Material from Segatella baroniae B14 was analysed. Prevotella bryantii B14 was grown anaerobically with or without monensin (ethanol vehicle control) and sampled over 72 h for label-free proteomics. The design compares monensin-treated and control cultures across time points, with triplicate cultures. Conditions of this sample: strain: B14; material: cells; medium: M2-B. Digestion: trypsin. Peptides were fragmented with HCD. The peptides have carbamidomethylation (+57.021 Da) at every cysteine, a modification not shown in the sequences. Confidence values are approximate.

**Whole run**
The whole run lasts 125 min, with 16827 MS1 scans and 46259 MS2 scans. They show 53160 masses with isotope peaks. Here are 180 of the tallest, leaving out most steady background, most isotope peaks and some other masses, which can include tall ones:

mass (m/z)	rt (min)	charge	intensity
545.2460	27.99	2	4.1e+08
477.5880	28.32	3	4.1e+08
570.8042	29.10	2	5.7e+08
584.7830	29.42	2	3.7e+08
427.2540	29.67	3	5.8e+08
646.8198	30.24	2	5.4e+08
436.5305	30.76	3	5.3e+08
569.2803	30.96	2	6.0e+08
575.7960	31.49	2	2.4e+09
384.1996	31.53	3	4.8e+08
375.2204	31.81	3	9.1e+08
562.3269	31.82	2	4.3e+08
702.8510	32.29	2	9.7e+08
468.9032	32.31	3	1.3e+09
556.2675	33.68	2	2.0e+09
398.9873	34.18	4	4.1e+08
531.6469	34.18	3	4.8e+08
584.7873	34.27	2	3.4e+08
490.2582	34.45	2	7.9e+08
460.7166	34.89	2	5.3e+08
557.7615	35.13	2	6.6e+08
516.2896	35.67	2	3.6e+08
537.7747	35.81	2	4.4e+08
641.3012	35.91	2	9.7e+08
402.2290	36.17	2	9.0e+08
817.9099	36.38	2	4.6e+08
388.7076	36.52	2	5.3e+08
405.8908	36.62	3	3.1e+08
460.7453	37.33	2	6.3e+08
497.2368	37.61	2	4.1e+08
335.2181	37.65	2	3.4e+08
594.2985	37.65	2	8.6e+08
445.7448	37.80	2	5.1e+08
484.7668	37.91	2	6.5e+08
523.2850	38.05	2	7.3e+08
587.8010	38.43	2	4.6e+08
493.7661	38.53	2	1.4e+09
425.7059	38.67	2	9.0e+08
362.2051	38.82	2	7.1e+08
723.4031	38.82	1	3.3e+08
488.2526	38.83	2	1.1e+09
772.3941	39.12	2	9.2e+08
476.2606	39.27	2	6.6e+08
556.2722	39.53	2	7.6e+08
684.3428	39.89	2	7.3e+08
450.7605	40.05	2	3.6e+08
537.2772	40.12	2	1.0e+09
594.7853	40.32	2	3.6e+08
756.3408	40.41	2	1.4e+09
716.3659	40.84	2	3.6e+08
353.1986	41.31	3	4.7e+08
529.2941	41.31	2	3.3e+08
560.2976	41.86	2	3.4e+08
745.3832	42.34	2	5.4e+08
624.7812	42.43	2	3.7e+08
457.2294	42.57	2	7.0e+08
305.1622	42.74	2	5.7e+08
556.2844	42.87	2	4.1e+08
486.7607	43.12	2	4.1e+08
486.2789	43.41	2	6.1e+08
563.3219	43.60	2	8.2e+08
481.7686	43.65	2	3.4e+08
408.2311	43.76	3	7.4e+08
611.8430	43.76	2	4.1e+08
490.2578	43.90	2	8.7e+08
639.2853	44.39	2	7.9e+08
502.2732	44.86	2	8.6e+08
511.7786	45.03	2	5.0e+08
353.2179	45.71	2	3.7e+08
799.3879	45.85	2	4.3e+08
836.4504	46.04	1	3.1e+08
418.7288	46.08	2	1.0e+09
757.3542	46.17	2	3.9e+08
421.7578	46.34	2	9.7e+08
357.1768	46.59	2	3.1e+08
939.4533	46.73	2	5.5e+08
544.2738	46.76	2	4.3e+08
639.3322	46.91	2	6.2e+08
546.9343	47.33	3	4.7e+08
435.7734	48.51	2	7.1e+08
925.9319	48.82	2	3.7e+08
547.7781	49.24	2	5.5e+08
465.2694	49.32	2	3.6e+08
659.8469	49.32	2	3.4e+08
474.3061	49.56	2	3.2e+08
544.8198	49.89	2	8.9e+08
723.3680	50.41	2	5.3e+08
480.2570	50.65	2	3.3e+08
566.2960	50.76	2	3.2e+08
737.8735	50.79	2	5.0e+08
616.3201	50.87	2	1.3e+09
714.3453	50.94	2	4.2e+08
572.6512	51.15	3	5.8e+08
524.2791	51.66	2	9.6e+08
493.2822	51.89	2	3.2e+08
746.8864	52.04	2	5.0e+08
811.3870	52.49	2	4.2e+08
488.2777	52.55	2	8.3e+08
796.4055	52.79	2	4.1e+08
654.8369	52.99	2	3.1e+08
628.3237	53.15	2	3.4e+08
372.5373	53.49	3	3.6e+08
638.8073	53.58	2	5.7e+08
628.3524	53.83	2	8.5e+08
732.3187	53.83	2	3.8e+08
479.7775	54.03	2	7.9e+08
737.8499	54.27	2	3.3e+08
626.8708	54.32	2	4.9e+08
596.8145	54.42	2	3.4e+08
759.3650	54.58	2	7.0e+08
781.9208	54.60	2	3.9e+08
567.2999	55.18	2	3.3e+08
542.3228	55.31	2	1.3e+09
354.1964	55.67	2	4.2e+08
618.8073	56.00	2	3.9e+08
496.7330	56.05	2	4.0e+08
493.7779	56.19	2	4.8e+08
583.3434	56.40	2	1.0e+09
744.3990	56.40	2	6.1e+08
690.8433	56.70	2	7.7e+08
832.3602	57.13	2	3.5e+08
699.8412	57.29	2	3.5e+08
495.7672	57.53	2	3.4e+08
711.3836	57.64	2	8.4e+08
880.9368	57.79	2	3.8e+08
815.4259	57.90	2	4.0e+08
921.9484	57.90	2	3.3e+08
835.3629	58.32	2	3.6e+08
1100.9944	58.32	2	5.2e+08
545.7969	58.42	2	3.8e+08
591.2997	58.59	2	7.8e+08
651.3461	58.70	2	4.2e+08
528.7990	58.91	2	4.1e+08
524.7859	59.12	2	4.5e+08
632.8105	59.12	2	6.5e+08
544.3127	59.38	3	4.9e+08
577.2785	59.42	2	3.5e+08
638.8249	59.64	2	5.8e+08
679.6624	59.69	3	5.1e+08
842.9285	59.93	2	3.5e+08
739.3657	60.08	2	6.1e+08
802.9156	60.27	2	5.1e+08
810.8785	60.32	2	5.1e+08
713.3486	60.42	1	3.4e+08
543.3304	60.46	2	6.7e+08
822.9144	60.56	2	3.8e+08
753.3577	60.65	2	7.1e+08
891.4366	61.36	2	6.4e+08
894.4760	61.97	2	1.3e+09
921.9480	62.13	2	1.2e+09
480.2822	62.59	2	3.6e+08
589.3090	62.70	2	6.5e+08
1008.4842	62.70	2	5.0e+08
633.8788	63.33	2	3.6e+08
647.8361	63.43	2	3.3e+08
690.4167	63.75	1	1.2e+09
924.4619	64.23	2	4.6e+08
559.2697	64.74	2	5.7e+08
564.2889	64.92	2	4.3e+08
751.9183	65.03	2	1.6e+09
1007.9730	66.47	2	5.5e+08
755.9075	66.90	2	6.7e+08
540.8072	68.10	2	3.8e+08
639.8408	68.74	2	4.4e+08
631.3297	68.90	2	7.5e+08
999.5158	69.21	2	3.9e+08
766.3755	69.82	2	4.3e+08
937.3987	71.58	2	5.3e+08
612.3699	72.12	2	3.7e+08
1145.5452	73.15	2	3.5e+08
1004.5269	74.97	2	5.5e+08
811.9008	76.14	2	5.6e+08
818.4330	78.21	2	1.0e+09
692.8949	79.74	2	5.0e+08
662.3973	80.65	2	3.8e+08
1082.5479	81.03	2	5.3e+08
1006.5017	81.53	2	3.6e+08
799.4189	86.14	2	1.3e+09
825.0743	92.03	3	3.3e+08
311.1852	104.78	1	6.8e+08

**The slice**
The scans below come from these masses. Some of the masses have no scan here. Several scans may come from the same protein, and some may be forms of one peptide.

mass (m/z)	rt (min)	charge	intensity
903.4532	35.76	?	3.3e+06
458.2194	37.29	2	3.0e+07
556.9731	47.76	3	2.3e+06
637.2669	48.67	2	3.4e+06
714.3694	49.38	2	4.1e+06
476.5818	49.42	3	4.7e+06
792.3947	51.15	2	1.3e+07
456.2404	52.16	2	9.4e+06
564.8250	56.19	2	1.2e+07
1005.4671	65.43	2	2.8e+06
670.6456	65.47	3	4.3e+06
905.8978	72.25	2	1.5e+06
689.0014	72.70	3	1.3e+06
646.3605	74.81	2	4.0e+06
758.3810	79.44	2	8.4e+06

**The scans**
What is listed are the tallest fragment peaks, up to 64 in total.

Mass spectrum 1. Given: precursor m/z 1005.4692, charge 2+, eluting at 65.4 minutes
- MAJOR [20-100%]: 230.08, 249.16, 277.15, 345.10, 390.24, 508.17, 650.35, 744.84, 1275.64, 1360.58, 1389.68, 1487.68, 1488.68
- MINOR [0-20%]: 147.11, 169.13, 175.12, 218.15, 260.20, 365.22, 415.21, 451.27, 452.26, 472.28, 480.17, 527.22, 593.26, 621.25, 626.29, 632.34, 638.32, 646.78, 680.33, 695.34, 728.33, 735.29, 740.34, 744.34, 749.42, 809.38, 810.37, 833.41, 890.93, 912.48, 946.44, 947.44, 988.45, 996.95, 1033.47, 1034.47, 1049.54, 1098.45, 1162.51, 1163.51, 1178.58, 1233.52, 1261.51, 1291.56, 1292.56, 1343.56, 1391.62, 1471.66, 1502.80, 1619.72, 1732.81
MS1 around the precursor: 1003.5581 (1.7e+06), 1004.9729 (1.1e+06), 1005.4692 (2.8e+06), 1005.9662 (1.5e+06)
Suggested sequence: NDDYINPEHYVPTSFAK [firm, 99%]
From: Outer membrane protein beta-barrel domain-containing protein (PBR_2786, D8DZ73, Segatella baroniae)
Peaks accounted for: y1 at 147.11, y2 at 218.15, y3 at 365.22, y6 at 650.35, y7 at 749.42, y8 at 912.48, y9 at 1049.54, y10 at 1178.58, y11 at 1275.64, y11++ at 638.32, y12 at 1389.68, y12++ at 695.34, y14++ at 833.41, y15++ at 890.93, b2 at 230.08, b3 at 345.10, b4 at 508.17, b5 at 621.25, b6 at 735.29, b9 at 1098.45, b10 at 1261.51, b11 at 1360.58, y6-H2O at 632.34, b11-NH3 at 1343.56, a4 at 480.17, a5 at 593.26, a10 at 1233.52, p-NH3++ at 996.95, int(PEHY) at 527.22, int(PEHYV) at 626.29
Probable co-eluting peptide: YLLMPVEESHENDYIR, charge 2, m/z 1004.47; its peaks: y1 at 175.12, b2 at 277.15, b3 at 390.24, y3 at 451.27, y5 at 680.33, y6 at 809.38, y8 at 1033.47, y9 at 1162.51, y10 at 1291.56, y12 at 1487.68

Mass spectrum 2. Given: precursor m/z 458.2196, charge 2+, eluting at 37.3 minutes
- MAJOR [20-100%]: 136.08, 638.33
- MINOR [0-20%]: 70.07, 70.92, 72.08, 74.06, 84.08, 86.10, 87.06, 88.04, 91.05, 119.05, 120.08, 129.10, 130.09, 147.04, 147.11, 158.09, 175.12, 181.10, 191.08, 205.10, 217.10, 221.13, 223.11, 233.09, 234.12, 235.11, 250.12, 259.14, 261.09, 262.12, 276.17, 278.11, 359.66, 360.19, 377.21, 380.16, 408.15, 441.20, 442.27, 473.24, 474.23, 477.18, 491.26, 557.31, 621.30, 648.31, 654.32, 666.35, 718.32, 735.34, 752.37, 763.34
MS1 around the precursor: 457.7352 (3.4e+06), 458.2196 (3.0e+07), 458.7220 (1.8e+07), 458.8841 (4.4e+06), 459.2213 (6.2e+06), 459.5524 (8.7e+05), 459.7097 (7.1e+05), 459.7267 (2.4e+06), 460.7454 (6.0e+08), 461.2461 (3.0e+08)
Suggested sequence: YNFNTTR [firm, 99%]
From: Outer membrane protein beta-barrel domain-containing protein (PBR_2786, D8DZ73, Segatella baroniae)
Peaks accounted for: y1 at 175.12, y2 at 276.17, y3 at 377.21, y4 at 491.26, y5 at 638.33, y6 at 752.37, b2 at 278.11, y1-NH3 at 158.09, y2-NH3 at 259.14, y3-NH3 at 360.19, y4-H2O at 473.24, y4-NH3 at 474.23, y5-NH3 at 621.30, y6-NH3 at 735.34, b2-NH3 at 261.09, b3-NH3 at 408.15, a2 at 250.12, int(NF-CO) at 234.12, int(NF) at 262.12, Imm-T at 74.06, Imm-N at 87.06, Imm-F at 120.08, Imm-Y at 136.08

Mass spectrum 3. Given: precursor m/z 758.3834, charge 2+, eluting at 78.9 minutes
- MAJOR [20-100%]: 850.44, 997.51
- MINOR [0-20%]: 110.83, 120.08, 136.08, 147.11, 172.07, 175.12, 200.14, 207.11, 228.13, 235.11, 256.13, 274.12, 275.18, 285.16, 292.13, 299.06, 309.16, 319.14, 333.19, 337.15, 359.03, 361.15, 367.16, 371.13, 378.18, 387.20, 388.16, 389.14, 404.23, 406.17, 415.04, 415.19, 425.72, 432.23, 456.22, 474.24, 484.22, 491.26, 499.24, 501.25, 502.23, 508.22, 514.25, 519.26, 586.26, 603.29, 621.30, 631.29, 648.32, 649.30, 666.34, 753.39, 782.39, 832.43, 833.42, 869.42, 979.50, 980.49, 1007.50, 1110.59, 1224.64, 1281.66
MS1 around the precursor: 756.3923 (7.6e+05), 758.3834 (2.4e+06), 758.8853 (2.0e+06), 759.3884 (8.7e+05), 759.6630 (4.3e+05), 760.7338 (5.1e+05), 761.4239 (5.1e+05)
Suggested sequence: SFGNLFPSFSVGTR [firm, 99%]
From: Outer membrane protein beta-barrel domain-containing protein (PBR_2786, D8DZ73, Segatella baroniae)
Peaks accounted for: y1 at 175.12, y3 at 333.19, y7 at 753.39, y8 at 850.44, y8++ at 425.72, y9 at 997.51, y10 at 1110.59, y11 at 1224.64, y12 at 1281.66, b2 at 235.11, b3 at 292.13, b4 at 406.17, b5 at 519.26, y8-H2O at 832.43, y8-NH3 at 833.42, y9-H2O at 979.50, y9-NH3 at 980.49, b3-H2O at 274.12, b4-H2O at 388.16, b4-NH3 at 389.14, b5-H2O at 501.25, b5-NH3 at 502.23, b6-H2O at 648.32, b6-NH3 at 649.30, a2 at 207.11, a4 at 378.18, a5 at 491.26, int(GN) at 172.07, int(NL-CO) at 200.14, int(NL) at 228.13, int(GNL) at 285.16, int(FGN) at 319.14, int(FGNL) at 432.23, Imm-F at 120.08

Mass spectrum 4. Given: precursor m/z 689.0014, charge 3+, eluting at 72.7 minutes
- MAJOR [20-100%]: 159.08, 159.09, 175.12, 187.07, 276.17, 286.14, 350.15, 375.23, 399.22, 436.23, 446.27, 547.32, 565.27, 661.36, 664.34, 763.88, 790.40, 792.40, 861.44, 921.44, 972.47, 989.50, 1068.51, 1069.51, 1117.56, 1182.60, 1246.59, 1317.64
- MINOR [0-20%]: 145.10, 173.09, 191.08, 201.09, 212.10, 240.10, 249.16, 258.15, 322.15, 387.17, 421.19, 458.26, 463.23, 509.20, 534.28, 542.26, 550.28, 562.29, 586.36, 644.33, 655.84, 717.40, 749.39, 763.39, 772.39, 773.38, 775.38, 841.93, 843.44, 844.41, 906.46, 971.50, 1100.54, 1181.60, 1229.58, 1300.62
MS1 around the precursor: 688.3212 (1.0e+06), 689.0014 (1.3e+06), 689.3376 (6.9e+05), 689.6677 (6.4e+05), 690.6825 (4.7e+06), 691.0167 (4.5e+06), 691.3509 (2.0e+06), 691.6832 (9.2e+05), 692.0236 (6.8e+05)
Suggested sequence: DAVIYWAEQQAENTAVTR [firm, 99%]
From: Outer membrane protein beta-barrel domain-containing protein (PBR_2786, D8DZ73, Segatella baroniae)
Peaks accounted for: y1 at 175.12, y2 at 276.17, y3 at 375.23, y4 at 446.27, y5 at 547.32, y6 at 661.36, y7 at 790.40, y8 at 861.44, y9 at 989.50, y10 at 1117.56, y11 at 1246.59, y12 at 1317.64, b2 at 187.07, b3 at 286.14, b4 at 399.22, b5 at 562.29, y6-NH3 at 644.33, y7-H2O at 772.39, y7-NH3 at 773.38, y8-H2O at 843.44, y8-NH3 at 844.41, y9-NH3 at 972.47, y10-H2O++ at 550.28, y11-NH3 at 1229.58, y12-NH3 at 1300.62, a2 at 159.08, a3 at 258.15, int(TA-CO) at 145.10, int(TA) at 173.09, int(AE) at 201.09, int(YW) at 350.15, int(WAE) at 387.17, int(YWA) at 421.19, Imm-W at 159.09

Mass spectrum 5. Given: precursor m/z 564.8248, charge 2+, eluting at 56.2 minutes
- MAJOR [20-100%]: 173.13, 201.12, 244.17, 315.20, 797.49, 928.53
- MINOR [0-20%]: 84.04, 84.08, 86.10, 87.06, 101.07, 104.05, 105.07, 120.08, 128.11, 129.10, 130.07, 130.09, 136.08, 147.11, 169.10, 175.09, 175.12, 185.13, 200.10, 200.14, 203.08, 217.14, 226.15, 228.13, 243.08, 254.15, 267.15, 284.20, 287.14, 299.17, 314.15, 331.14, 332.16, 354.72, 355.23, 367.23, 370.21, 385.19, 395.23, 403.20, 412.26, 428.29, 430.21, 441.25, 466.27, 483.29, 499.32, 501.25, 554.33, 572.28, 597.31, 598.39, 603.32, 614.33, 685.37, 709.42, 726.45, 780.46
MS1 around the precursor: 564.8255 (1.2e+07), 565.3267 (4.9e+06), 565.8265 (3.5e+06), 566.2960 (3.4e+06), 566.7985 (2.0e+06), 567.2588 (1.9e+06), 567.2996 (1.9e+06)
Suggested sequence: SIMAQVAIAPK [firm, 99%]
From: Outer membrane protein beta-barrel domain-containing protein (PBR_2786, D8DZ73, Segatella baroniae)
Peaks accounted for: y1 at 147.11, y2 at 244.17, y3 at 315.20, y4 at 428.29, y5 at 499.32, y6 at 598.39, y7 at 726.45, y8 at 797.49, y9 at 928.53, b2 at 201.12, b3 at 332.16, b4 at 403.20, y1-H2O at 129.10, y1-NH3 at 130.09, y2-H2O at 226.15, y7-NH3 at 709.42, y8-NH3 at 780.46, b3-H2O at 314.15, b4-H2O at 385.19, a2 at 173.13, int(AP) at 169.10, int(MA-CO) at 175.09, int(AI) at 185.13, int(AQ) at 200.10, int(QV-CO) at 200.14, int(MA) at 203.08, int(QV) at 228.13, int(VAI) at 284.20, int(AQV) at 299.17, int(MAQ) at 331.14, int(AQVA) at 370.21, int(QVAI) at 412.26, int(MAQV) at 430.21, Imm-Q-NH3 at 84.04, Imm-K-NH3 at 84.08, Imm-L/I at 86.10, Imm-Q at 101.07, Imm-M at 104.05

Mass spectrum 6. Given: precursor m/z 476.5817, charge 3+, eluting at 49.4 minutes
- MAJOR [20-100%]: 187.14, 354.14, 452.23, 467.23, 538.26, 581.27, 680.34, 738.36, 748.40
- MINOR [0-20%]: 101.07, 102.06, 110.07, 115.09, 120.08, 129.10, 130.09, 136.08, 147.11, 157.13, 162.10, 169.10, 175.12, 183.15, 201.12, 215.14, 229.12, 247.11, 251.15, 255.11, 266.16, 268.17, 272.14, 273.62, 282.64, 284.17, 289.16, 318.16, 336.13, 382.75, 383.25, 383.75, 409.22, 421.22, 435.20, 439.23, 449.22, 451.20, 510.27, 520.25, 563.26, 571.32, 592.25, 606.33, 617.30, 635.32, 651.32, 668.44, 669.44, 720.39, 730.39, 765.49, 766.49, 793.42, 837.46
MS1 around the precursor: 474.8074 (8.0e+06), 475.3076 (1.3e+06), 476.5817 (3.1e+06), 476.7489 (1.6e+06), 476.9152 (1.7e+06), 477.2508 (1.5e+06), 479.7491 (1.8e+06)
Suggested sequence: ESHIAPLVEYNR [firm, 99%]
From: Outer membrane protein beta-barrel domain-containing protein (PBR_2786, D8DZ73, Segatella baroniae)
Peaks accounted for: y1 at 175.12, y2 at 289.16, y3 at 452.23, y4 at 581.27, y5 at 680.34, y6 at 793.42, y10++ at 606.33, b3 at 354.14, b4 at 467.23, b5 at 538.26, b6 at 635.32, b6++ at 318.16, b7 at 748.40, y2-NH3 at 272.14, y3-NH3 at 435.20, y4-H2O at 563.26, b3-H2O at 336.13, b4-H2O at 449.22, b5-H2O at 520.25, b6-H2O at 617.30, b7-H2O at 730.39, a1 at 102.06, a4 at 439.23, a5 at 510.27, int(AP) at 169.10, int(VE-CO) at 201.12, int(VE) at 229.12, int(HI) at 251.15, int(SHIA) at 409.22, Imm-H at 110.07, Imm-Y at 136.08

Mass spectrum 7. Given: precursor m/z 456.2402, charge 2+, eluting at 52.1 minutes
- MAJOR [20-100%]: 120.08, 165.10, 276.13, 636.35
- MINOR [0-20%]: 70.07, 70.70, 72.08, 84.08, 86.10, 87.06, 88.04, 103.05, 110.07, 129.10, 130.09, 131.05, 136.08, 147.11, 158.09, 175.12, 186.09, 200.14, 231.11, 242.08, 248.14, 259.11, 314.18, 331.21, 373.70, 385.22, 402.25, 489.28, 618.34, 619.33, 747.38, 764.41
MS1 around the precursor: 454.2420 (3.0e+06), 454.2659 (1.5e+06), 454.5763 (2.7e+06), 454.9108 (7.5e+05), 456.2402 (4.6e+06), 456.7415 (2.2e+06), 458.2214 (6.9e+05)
Suggested sequence: FQFSAGVR [firm, 99%]
From: Outer membrane protein beta-barrel domain-containing protein (PBR_2786, D8DZ73, Segatella baroniae)
Peaks accounted for: y1 at 175.12, y3 at 331.21, y4 at 402.25, y5 at 489.28, y6 at 636.35, y7 at 764.41, b2 at 276.13, y1-NH3 at 158.09, y3-NH3 at 314.18, y4-NH3 at 385.22, y6-H2O at 618.34, y6-NH3 at 619.33, y7-NH3 at 747.38, y7-H2O++ at 373.70, b2-NH3 at 259.11, a2 at 248.14, Imm-V at 72.08, Imm-F at 120.08

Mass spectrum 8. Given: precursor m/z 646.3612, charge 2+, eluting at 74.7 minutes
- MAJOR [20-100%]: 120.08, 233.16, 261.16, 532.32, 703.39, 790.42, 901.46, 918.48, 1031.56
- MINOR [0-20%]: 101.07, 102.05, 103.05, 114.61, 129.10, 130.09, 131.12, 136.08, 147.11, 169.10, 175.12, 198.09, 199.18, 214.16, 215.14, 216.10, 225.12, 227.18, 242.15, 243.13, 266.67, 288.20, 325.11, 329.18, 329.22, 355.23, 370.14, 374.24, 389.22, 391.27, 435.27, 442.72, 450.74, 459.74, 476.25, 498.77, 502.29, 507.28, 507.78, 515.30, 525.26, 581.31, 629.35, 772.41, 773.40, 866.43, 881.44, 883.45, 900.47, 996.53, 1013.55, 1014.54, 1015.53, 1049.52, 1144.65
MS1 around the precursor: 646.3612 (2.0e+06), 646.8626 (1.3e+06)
Suggested sequence: FLLQSGNPFLR [firm, 99%]
From: Outer membrane protein beta-barrel domain-containing protein (PBR_2786, D8DZ73, Segatella baroniae)
Peaks accounted for: y1 at 175.12, y2 at 288.20, y3 at 435.27, y4 at 532.32, y6 at 703.39, y7 at 790.42, y8 at 918.48, y8++ at 459.74, y9 at 1031.56, y10 at 1144.65, b2 at 261.16, b3 at 374.24, y4-NH3 at 515.30, y5-NH3 at 629.35, y7-H2O at 772.41, y7-NH3 at 773.40, y8-H2O at 900.47, y8-NH3 at 901.46, y8-H2O++ at 450.74, y9-H2O at 1013.55, y9-NH3 at 1014.54, y9-H2O++ at 507.28, y9-NH3++ at 507.78, a2 at 233.16, int(QS-H2O) at 198.09, int(LL-CO) at 199.18, int(LQ-CO) at 214.16, int(QS) at 216.10, int(LL) at 227.18, int(LQ) at 242.15, int(LQS) at 329.18, int(LLQ) at 355.23, Imm-Q at 101.07, Imm-F at 120.08

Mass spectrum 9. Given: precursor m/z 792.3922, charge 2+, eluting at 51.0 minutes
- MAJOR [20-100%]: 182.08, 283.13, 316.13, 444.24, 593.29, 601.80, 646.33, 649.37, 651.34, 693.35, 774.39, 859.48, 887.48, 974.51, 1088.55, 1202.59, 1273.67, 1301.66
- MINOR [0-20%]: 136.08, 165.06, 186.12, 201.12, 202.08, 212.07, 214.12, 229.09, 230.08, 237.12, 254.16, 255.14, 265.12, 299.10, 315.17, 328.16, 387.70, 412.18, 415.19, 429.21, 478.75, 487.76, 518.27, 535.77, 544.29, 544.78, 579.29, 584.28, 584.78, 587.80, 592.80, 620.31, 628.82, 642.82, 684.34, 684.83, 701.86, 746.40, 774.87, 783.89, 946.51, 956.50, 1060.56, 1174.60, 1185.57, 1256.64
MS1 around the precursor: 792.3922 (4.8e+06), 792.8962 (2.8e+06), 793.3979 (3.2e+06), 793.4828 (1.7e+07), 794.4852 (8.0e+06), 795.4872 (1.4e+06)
Suggested sequence: RPTYQQLSNNVTY [firm, 99%]
From: Outer membrane protein beta-barrel domain-containing protein (PBR_2786, D8DZ73, Segatella baroniae)
Peaks accounted for: y1 at 182.08, y2 at 283.13, b2 at 254.16, b4 at 518.27, b5 at 646.33, b6 at 774.39, b6++ at 387.70, b7 at 887.48, b7++ at 444.24, b8 at 974.51, b8++ at 487.76, b9 at 1088.55, b9++ at 544.78, b10 at 1202.59, b10++ at 601.80, b11 at 1301.66, b11++ at 651.34, b12++ at 701.86, y2-H2O at 265.12, b8-H2O at 956.50, b8-H2O++ at 478.75, b9-H2O++ at 535.77, b10-NH3 at 1185.57, b10-H2O++ at 592.80, b10-NH3++ at 593.29, b11-NH3++ at 642.82, b12-NH3++ at 693.35, a6 at 746.40, a7 at 859.48, a8 at 946.51, a9 at 1060.56, a10 at 1174.60, a11 at 1273.67, p-NH3++ at 783.89, int(NV-CO) at 186.12, int(LS) at 201.12, int(SN) at 202.08, int(NV) at 214.12, int(NN) at 229.09, int(LSN) at 315.17, int(SNN) at 316.13, int(NNV) at 328.16, int(SNNV) at 415.19, int(LSNN) at 429.21, Imm-Y at 136.08

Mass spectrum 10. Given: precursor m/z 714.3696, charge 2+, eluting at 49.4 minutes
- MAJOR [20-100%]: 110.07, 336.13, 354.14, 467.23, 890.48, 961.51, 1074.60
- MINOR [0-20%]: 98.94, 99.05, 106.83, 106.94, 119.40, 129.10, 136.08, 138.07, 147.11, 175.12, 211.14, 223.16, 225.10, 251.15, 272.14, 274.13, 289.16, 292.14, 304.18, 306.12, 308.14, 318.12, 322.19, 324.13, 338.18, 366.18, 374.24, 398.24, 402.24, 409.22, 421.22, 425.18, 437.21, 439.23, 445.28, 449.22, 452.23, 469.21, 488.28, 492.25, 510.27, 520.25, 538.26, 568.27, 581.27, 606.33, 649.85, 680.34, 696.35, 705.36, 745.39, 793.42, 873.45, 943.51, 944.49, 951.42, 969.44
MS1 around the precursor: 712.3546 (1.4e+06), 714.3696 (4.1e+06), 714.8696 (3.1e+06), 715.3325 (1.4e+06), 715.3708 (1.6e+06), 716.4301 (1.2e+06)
Same neutral mass as scan 6, in a different charge state and at about the same time. The peaks in common include scan 6's b5, y1, y2, y3, y4, y5, y6 and y10++.
Suggested sequence: ESHIAPLVEYNR [firm, 99%]
From: Outer membrane protein beta-barrel domain-containing protein (PBR_2786, D8DZ73, Segatella baroniae)
Peaks accounted for: y1 at 175.12, y2 at 289.16, y3 at 452.23, y4 at 581.27, y5 at 680.34, y6 at 793.42, y7 at 890.48, y8 at 961.51, y9 at 1074.60, y10++ at 606.33, y11++ at 649.85, b3 at 354.14, b4 at 467.23, b5 at 538.26, y2-NH3 at 272.14, y7-NH3 at 873.45, y8-H2O at 943.51, y8-NH3 at 944.49, b3-H2O at 336.13, b4-H2O at 449.22, b5-H2O at 520.25, a4 at 439.23, a5 at 510.27, p-H2O++ at 705.36, int(PL) at 211.14, int(HI-CO) at 223.16, int(SH) at 225.10, int(HI) at 251.15, int(HIA) at 322.19, int(SHI) at 338.18, int(SHIA) at 409.22, Imm-H at 110.07, Imm-Y at 136.08

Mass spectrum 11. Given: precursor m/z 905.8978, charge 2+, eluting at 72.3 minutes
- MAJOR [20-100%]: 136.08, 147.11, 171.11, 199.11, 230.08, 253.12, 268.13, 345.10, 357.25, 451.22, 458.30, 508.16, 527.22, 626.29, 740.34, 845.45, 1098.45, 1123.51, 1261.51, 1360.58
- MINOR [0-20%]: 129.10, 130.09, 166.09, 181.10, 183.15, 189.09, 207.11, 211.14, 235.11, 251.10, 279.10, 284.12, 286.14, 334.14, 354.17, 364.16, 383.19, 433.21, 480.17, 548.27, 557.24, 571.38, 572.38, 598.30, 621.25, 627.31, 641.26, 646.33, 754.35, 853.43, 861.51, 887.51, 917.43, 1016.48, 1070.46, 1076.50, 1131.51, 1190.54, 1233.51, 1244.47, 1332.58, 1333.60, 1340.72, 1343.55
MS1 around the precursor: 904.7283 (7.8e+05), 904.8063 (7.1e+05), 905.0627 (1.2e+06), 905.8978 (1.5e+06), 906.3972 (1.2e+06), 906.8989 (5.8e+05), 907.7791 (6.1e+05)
Against scan 1, this peptide measures about 199.14 Da lighter. Shared peaks include that scan's b2, b3, b4, b5, b9, b10 and b11. Moved by the same mass: that scan's y6 to 451.22 (y4 here), y11 to 1076.50 (y9 here), y12 to 1190.54 (y10 here).
Suggested sequence: NDDYINPEHYVPTSF [firm, 99%]
From: Outer membrane protein beta-barrel domain-containing protein (PBR_2786, D8DZ73, Segatella baroniae)
Peaks accounted for: y1 at 166.09, y2 at 253.12, y3 at 354.17, y4 at 451.22, y9 at 1076.50, y10 at 1190.54, b2 at 230.08, b3 at 345.10, b4 at 508.16, b5 at 621.25, b9 at 1098.45, b10 at 1261.51, b11 at 1360.58, y2-H2O at 235.11, y4-H2O at 433.21, b11-NH3 at 1343.55, a4 at 480.17, a10 at 1233.51, a11 at 1332.58, int(PT-CO) at 171.11, int(PT-H2O) at 181.10, int(TS) at 189.09, int(PT) at 199.11, int(DY-CO) at 251.10, int(PTS-H2O) at 268.13, int(DY) at 279.10, int(PTS) at 286.14, int(PEH) at 364.16, int(PEHY) at 527.22, int(PEHYV) at 626.29, Imm-Y at 136.08

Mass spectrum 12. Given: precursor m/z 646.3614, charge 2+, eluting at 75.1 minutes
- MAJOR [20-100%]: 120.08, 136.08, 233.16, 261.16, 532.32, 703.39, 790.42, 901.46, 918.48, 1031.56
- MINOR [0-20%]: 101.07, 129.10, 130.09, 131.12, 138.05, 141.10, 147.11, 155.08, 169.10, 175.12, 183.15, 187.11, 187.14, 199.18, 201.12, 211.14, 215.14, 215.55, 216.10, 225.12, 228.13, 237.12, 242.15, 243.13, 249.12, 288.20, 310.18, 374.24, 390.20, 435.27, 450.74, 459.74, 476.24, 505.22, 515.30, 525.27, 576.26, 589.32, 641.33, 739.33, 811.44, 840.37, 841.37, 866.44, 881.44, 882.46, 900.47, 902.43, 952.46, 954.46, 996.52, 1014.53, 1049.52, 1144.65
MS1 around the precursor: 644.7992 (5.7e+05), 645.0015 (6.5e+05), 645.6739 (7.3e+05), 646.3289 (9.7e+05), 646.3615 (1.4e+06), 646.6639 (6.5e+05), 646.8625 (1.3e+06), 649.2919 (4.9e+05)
Same precursor as scan 8 and at about the same time. Recurring here: scan 8's y3, y4, y6, y7, y8, y8++, y9 and y10.
Suggested sequence: FLLQSGNPFLR [firm, 99%]
From: Outer membrane protein beta-barrel domain-containing protein (PBR_2786, D8DZ73, Segatella baroniae)
Peaks accounted for: y1 at 175.12, y2 at 288.20, y3 at 435.27, y4 at 532.32, y6 at 703.39, y7 at 790.42, y8 at 918.48, y8++ at 459.74, y9 at 1031.56, y10 at 1144.65, b2 at 261.16, b3 at 374.24, y4-NH3 at 515.30, y8-H2O at 900.47, y8-NH3 at 901.46, y8-H2O++ at 450.74, y9-NH3 at 1014.53, a2 at 233.16, int(QS) at 216.10, int(LQ) at 242.15, Imm-Q at 101.07, Imm-F at 120.08

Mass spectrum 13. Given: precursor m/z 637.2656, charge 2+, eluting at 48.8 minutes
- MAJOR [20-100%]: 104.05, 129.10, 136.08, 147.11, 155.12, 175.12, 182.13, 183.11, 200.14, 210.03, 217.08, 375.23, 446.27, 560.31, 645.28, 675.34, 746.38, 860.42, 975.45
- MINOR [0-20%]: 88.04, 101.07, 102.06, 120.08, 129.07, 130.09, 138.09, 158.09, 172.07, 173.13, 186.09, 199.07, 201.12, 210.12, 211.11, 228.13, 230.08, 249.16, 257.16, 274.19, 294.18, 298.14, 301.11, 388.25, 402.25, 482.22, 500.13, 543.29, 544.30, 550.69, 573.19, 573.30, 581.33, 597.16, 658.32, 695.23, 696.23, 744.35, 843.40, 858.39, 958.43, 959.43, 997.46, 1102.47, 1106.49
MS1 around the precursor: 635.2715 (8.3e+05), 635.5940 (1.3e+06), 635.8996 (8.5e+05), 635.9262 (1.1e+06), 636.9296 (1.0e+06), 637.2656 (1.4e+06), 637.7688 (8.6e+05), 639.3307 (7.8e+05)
Suggested sequence: GNDENVYCFR [firm, 99%]
From: Outer membrane protein beta-barrel domain-containing protein (PBR_2786, D8DZ73, Segatella baroniae)
Peaks accounted for: y1 at 175.12, y3 at 482.22, y4 at 645.28, y5 at 744.35, y6 at 858.39, y8 at 1102.47, b2 at 172.07, y1-NH3 at 158.09, Imm-D at 88.04, Imm-E at 102.06, Imm-F at 120.08, Imm-Y at 136.08

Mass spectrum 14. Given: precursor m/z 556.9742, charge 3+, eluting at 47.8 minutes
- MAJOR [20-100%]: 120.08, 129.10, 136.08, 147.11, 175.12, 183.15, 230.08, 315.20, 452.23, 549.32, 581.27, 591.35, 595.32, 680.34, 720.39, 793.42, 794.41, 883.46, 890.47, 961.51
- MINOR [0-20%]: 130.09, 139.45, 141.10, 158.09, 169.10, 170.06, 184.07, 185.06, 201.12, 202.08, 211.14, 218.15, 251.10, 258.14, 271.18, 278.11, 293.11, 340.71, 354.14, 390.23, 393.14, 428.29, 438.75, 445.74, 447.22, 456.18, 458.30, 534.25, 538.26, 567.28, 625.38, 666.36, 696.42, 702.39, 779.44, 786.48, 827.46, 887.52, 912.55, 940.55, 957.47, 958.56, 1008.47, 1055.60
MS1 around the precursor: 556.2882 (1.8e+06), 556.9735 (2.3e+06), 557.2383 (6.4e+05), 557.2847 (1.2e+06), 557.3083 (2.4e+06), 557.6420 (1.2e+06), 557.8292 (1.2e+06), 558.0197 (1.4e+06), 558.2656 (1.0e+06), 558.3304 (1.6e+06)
Compared with scan 10, this peptide measures about 241.18 Da heavier. The peaks in common include that scan's y1, y3, y4, y5, y6, y7 and y8. Moved by the same mass: that scan's b3 to 595.32 (b5 here), b5 to 779.44 (b7 here).
Suggested sequence: LKESHIAPLVEYNR [firm, 98%]
From: Outer membrane protein beta-barrel domain-containing protein (PBR_2786, D8DZ73, Segatella baroniae)
Peaks accounted for: y1 at 175.12, y3 at 452.23, y4 at 581.27, y5 at 680.34, y6 at 793.42, y7 at 890.47, y7++ at 445.74, y8 at 961.51, b5 at 595.32, b7 at 779.44, b7++ at 390.23, b8++ at 438.75, y1-NH3 at 158.09, int(ESH) at 354.14, Imm-Y at 136.08
Probable co-eluting peptide: NDYEYLPAK, charge 2, m/z 556.77; its peaks: y1 at 147.11, y2 at 218.15, b2 at 230.08, y3 at 315.20, b3 at 393.14, y4 at 428.29, y5 at 591.35, y6 at 720.39, y7 at 883.46

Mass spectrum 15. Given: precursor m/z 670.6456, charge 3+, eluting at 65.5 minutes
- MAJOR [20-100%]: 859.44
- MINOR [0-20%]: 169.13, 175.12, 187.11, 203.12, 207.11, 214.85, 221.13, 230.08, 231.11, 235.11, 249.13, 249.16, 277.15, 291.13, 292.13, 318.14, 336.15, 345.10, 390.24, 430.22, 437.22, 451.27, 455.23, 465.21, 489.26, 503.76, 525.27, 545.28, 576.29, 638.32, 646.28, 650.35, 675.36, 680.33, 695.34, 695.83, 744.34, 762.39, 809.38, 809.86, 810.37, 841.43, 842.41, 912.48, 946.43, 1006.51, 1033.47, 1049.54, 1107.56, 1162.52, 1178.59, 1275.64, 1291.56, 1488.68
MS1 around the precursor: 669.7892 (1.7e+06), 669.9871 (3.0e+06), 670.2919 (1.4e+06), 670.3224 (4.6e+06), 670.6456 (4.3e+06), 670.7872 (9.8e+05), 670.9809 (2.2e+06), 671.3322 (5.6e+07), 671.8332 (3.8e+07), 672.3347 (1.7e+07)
The same neutral mass as scan 1, in a different charge state and at about the same time. The peaks in common include scan 1's b3, y6, y8, y9, y10, y11, y11++ and y12++.
Suggested sequence: NDDYINPEHYVPTSFAK [good, 90%]
From: Outer membrane protein beta-barrel domain-containing protein (PBR_2786, D8DZ73, Segatella baroniae)
Peaks accounted for: y5++ at 277.15, y6 at 650.35, y8 at 912.48, y9 at 1049.54, y9++ at 525.27, y10 at 1178.59, y11 at 1275.64, y11++ at 638.32, y12++ at 695.34, b2 at 230.08, b3 at 345.10
Probable co-eluting peptide: YATFPSVSGAWR, charge 2, m/z 671.33; its peaks: y1 at 175.12, b2 at 235.11, b3 at 336.15, y4 at 489.26, y5 at 576.29, y6 at 675.36, y7 at 762.39, y8 at 859.44, y9 at 1006.51, y10 at 1107.56

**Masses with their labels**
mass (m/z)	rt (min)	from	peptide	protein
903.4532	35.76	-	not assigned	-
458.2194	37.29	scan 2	YNFNTTR	Outer membrane protein beta-barrel domain-containing protein (D8DZ73)
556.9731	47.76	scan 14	LKESHIAPLVEYNR	Outer membrane protein beta-barrel domain-containing protein (D8DZ73)
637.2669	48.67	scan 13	GNDENVYCFR	Outer membrane protein beta-barrel domain-containing protein (D8DZ73)
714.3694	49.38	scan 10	ESHIAPLVEYNR	Outer membrane protein beta-barrel domain-containing protein (D8DZ73)
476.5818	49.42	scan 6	ESHIAPLVEYNR	Outer membrane protein beta-barrel domain-containing protein (D8DZ73)
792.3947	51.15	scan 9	RPTYQQLSNNVTY	Outer membrane protein beta-barrel domain-containing protein (D8DZ73)
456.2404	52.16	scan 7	FQFSAGVR	Outer membrane protein beta-barrel domain-containing protein (D8DZ73)
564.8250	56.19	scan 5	SIMAQVAIAPK	Outer membrane protein beta-barrel domain-containing protein (D8DZ73)
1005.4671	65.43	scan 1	NDDYINPEHYVPTSFAK	Outer membrane protein beta-barrel domain-containing protein (D8DZ73)
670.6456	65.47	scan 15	NDDYINPEHYVPTSFAK	Outer membrane protein beta-barrel domain-containing protein (D8DZ73)
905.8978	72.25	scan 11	NDDYINPEHYVPTSF	Outer membrane protein beta-barrel domain-containing protein (D8DZ73)
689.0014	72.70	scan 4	DAVIYWAEQQAENTAVTR	Outer membrane protein beta-barrel domain-containing protein (D8DZ73)
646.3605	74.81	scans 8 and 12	FLLQSGNPFLR	Outer membrane protein beta-barrel domain-containing protein (D8DZ73)
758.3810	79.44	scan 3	SFGNLFPSFSVGTR	Outer membrane protein beta-barrel domain-containing protein (D8DZ73)

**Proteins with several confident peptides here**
- Scans 1, 2, 3, 4, 5, 6, 7, 8, 9, 10, 11, 12, 13, 14 and 15: 12 peptides of Outer membrane protein beta-barrel domain-containing protein (PBR_2786, D8DZ73, Segatella baroniae). These scans cover residues 505-535, 540-547, 568-581, 597-609, 613-623, 650-667, 678-688, 747-756 and 817-823 of its 839 residues.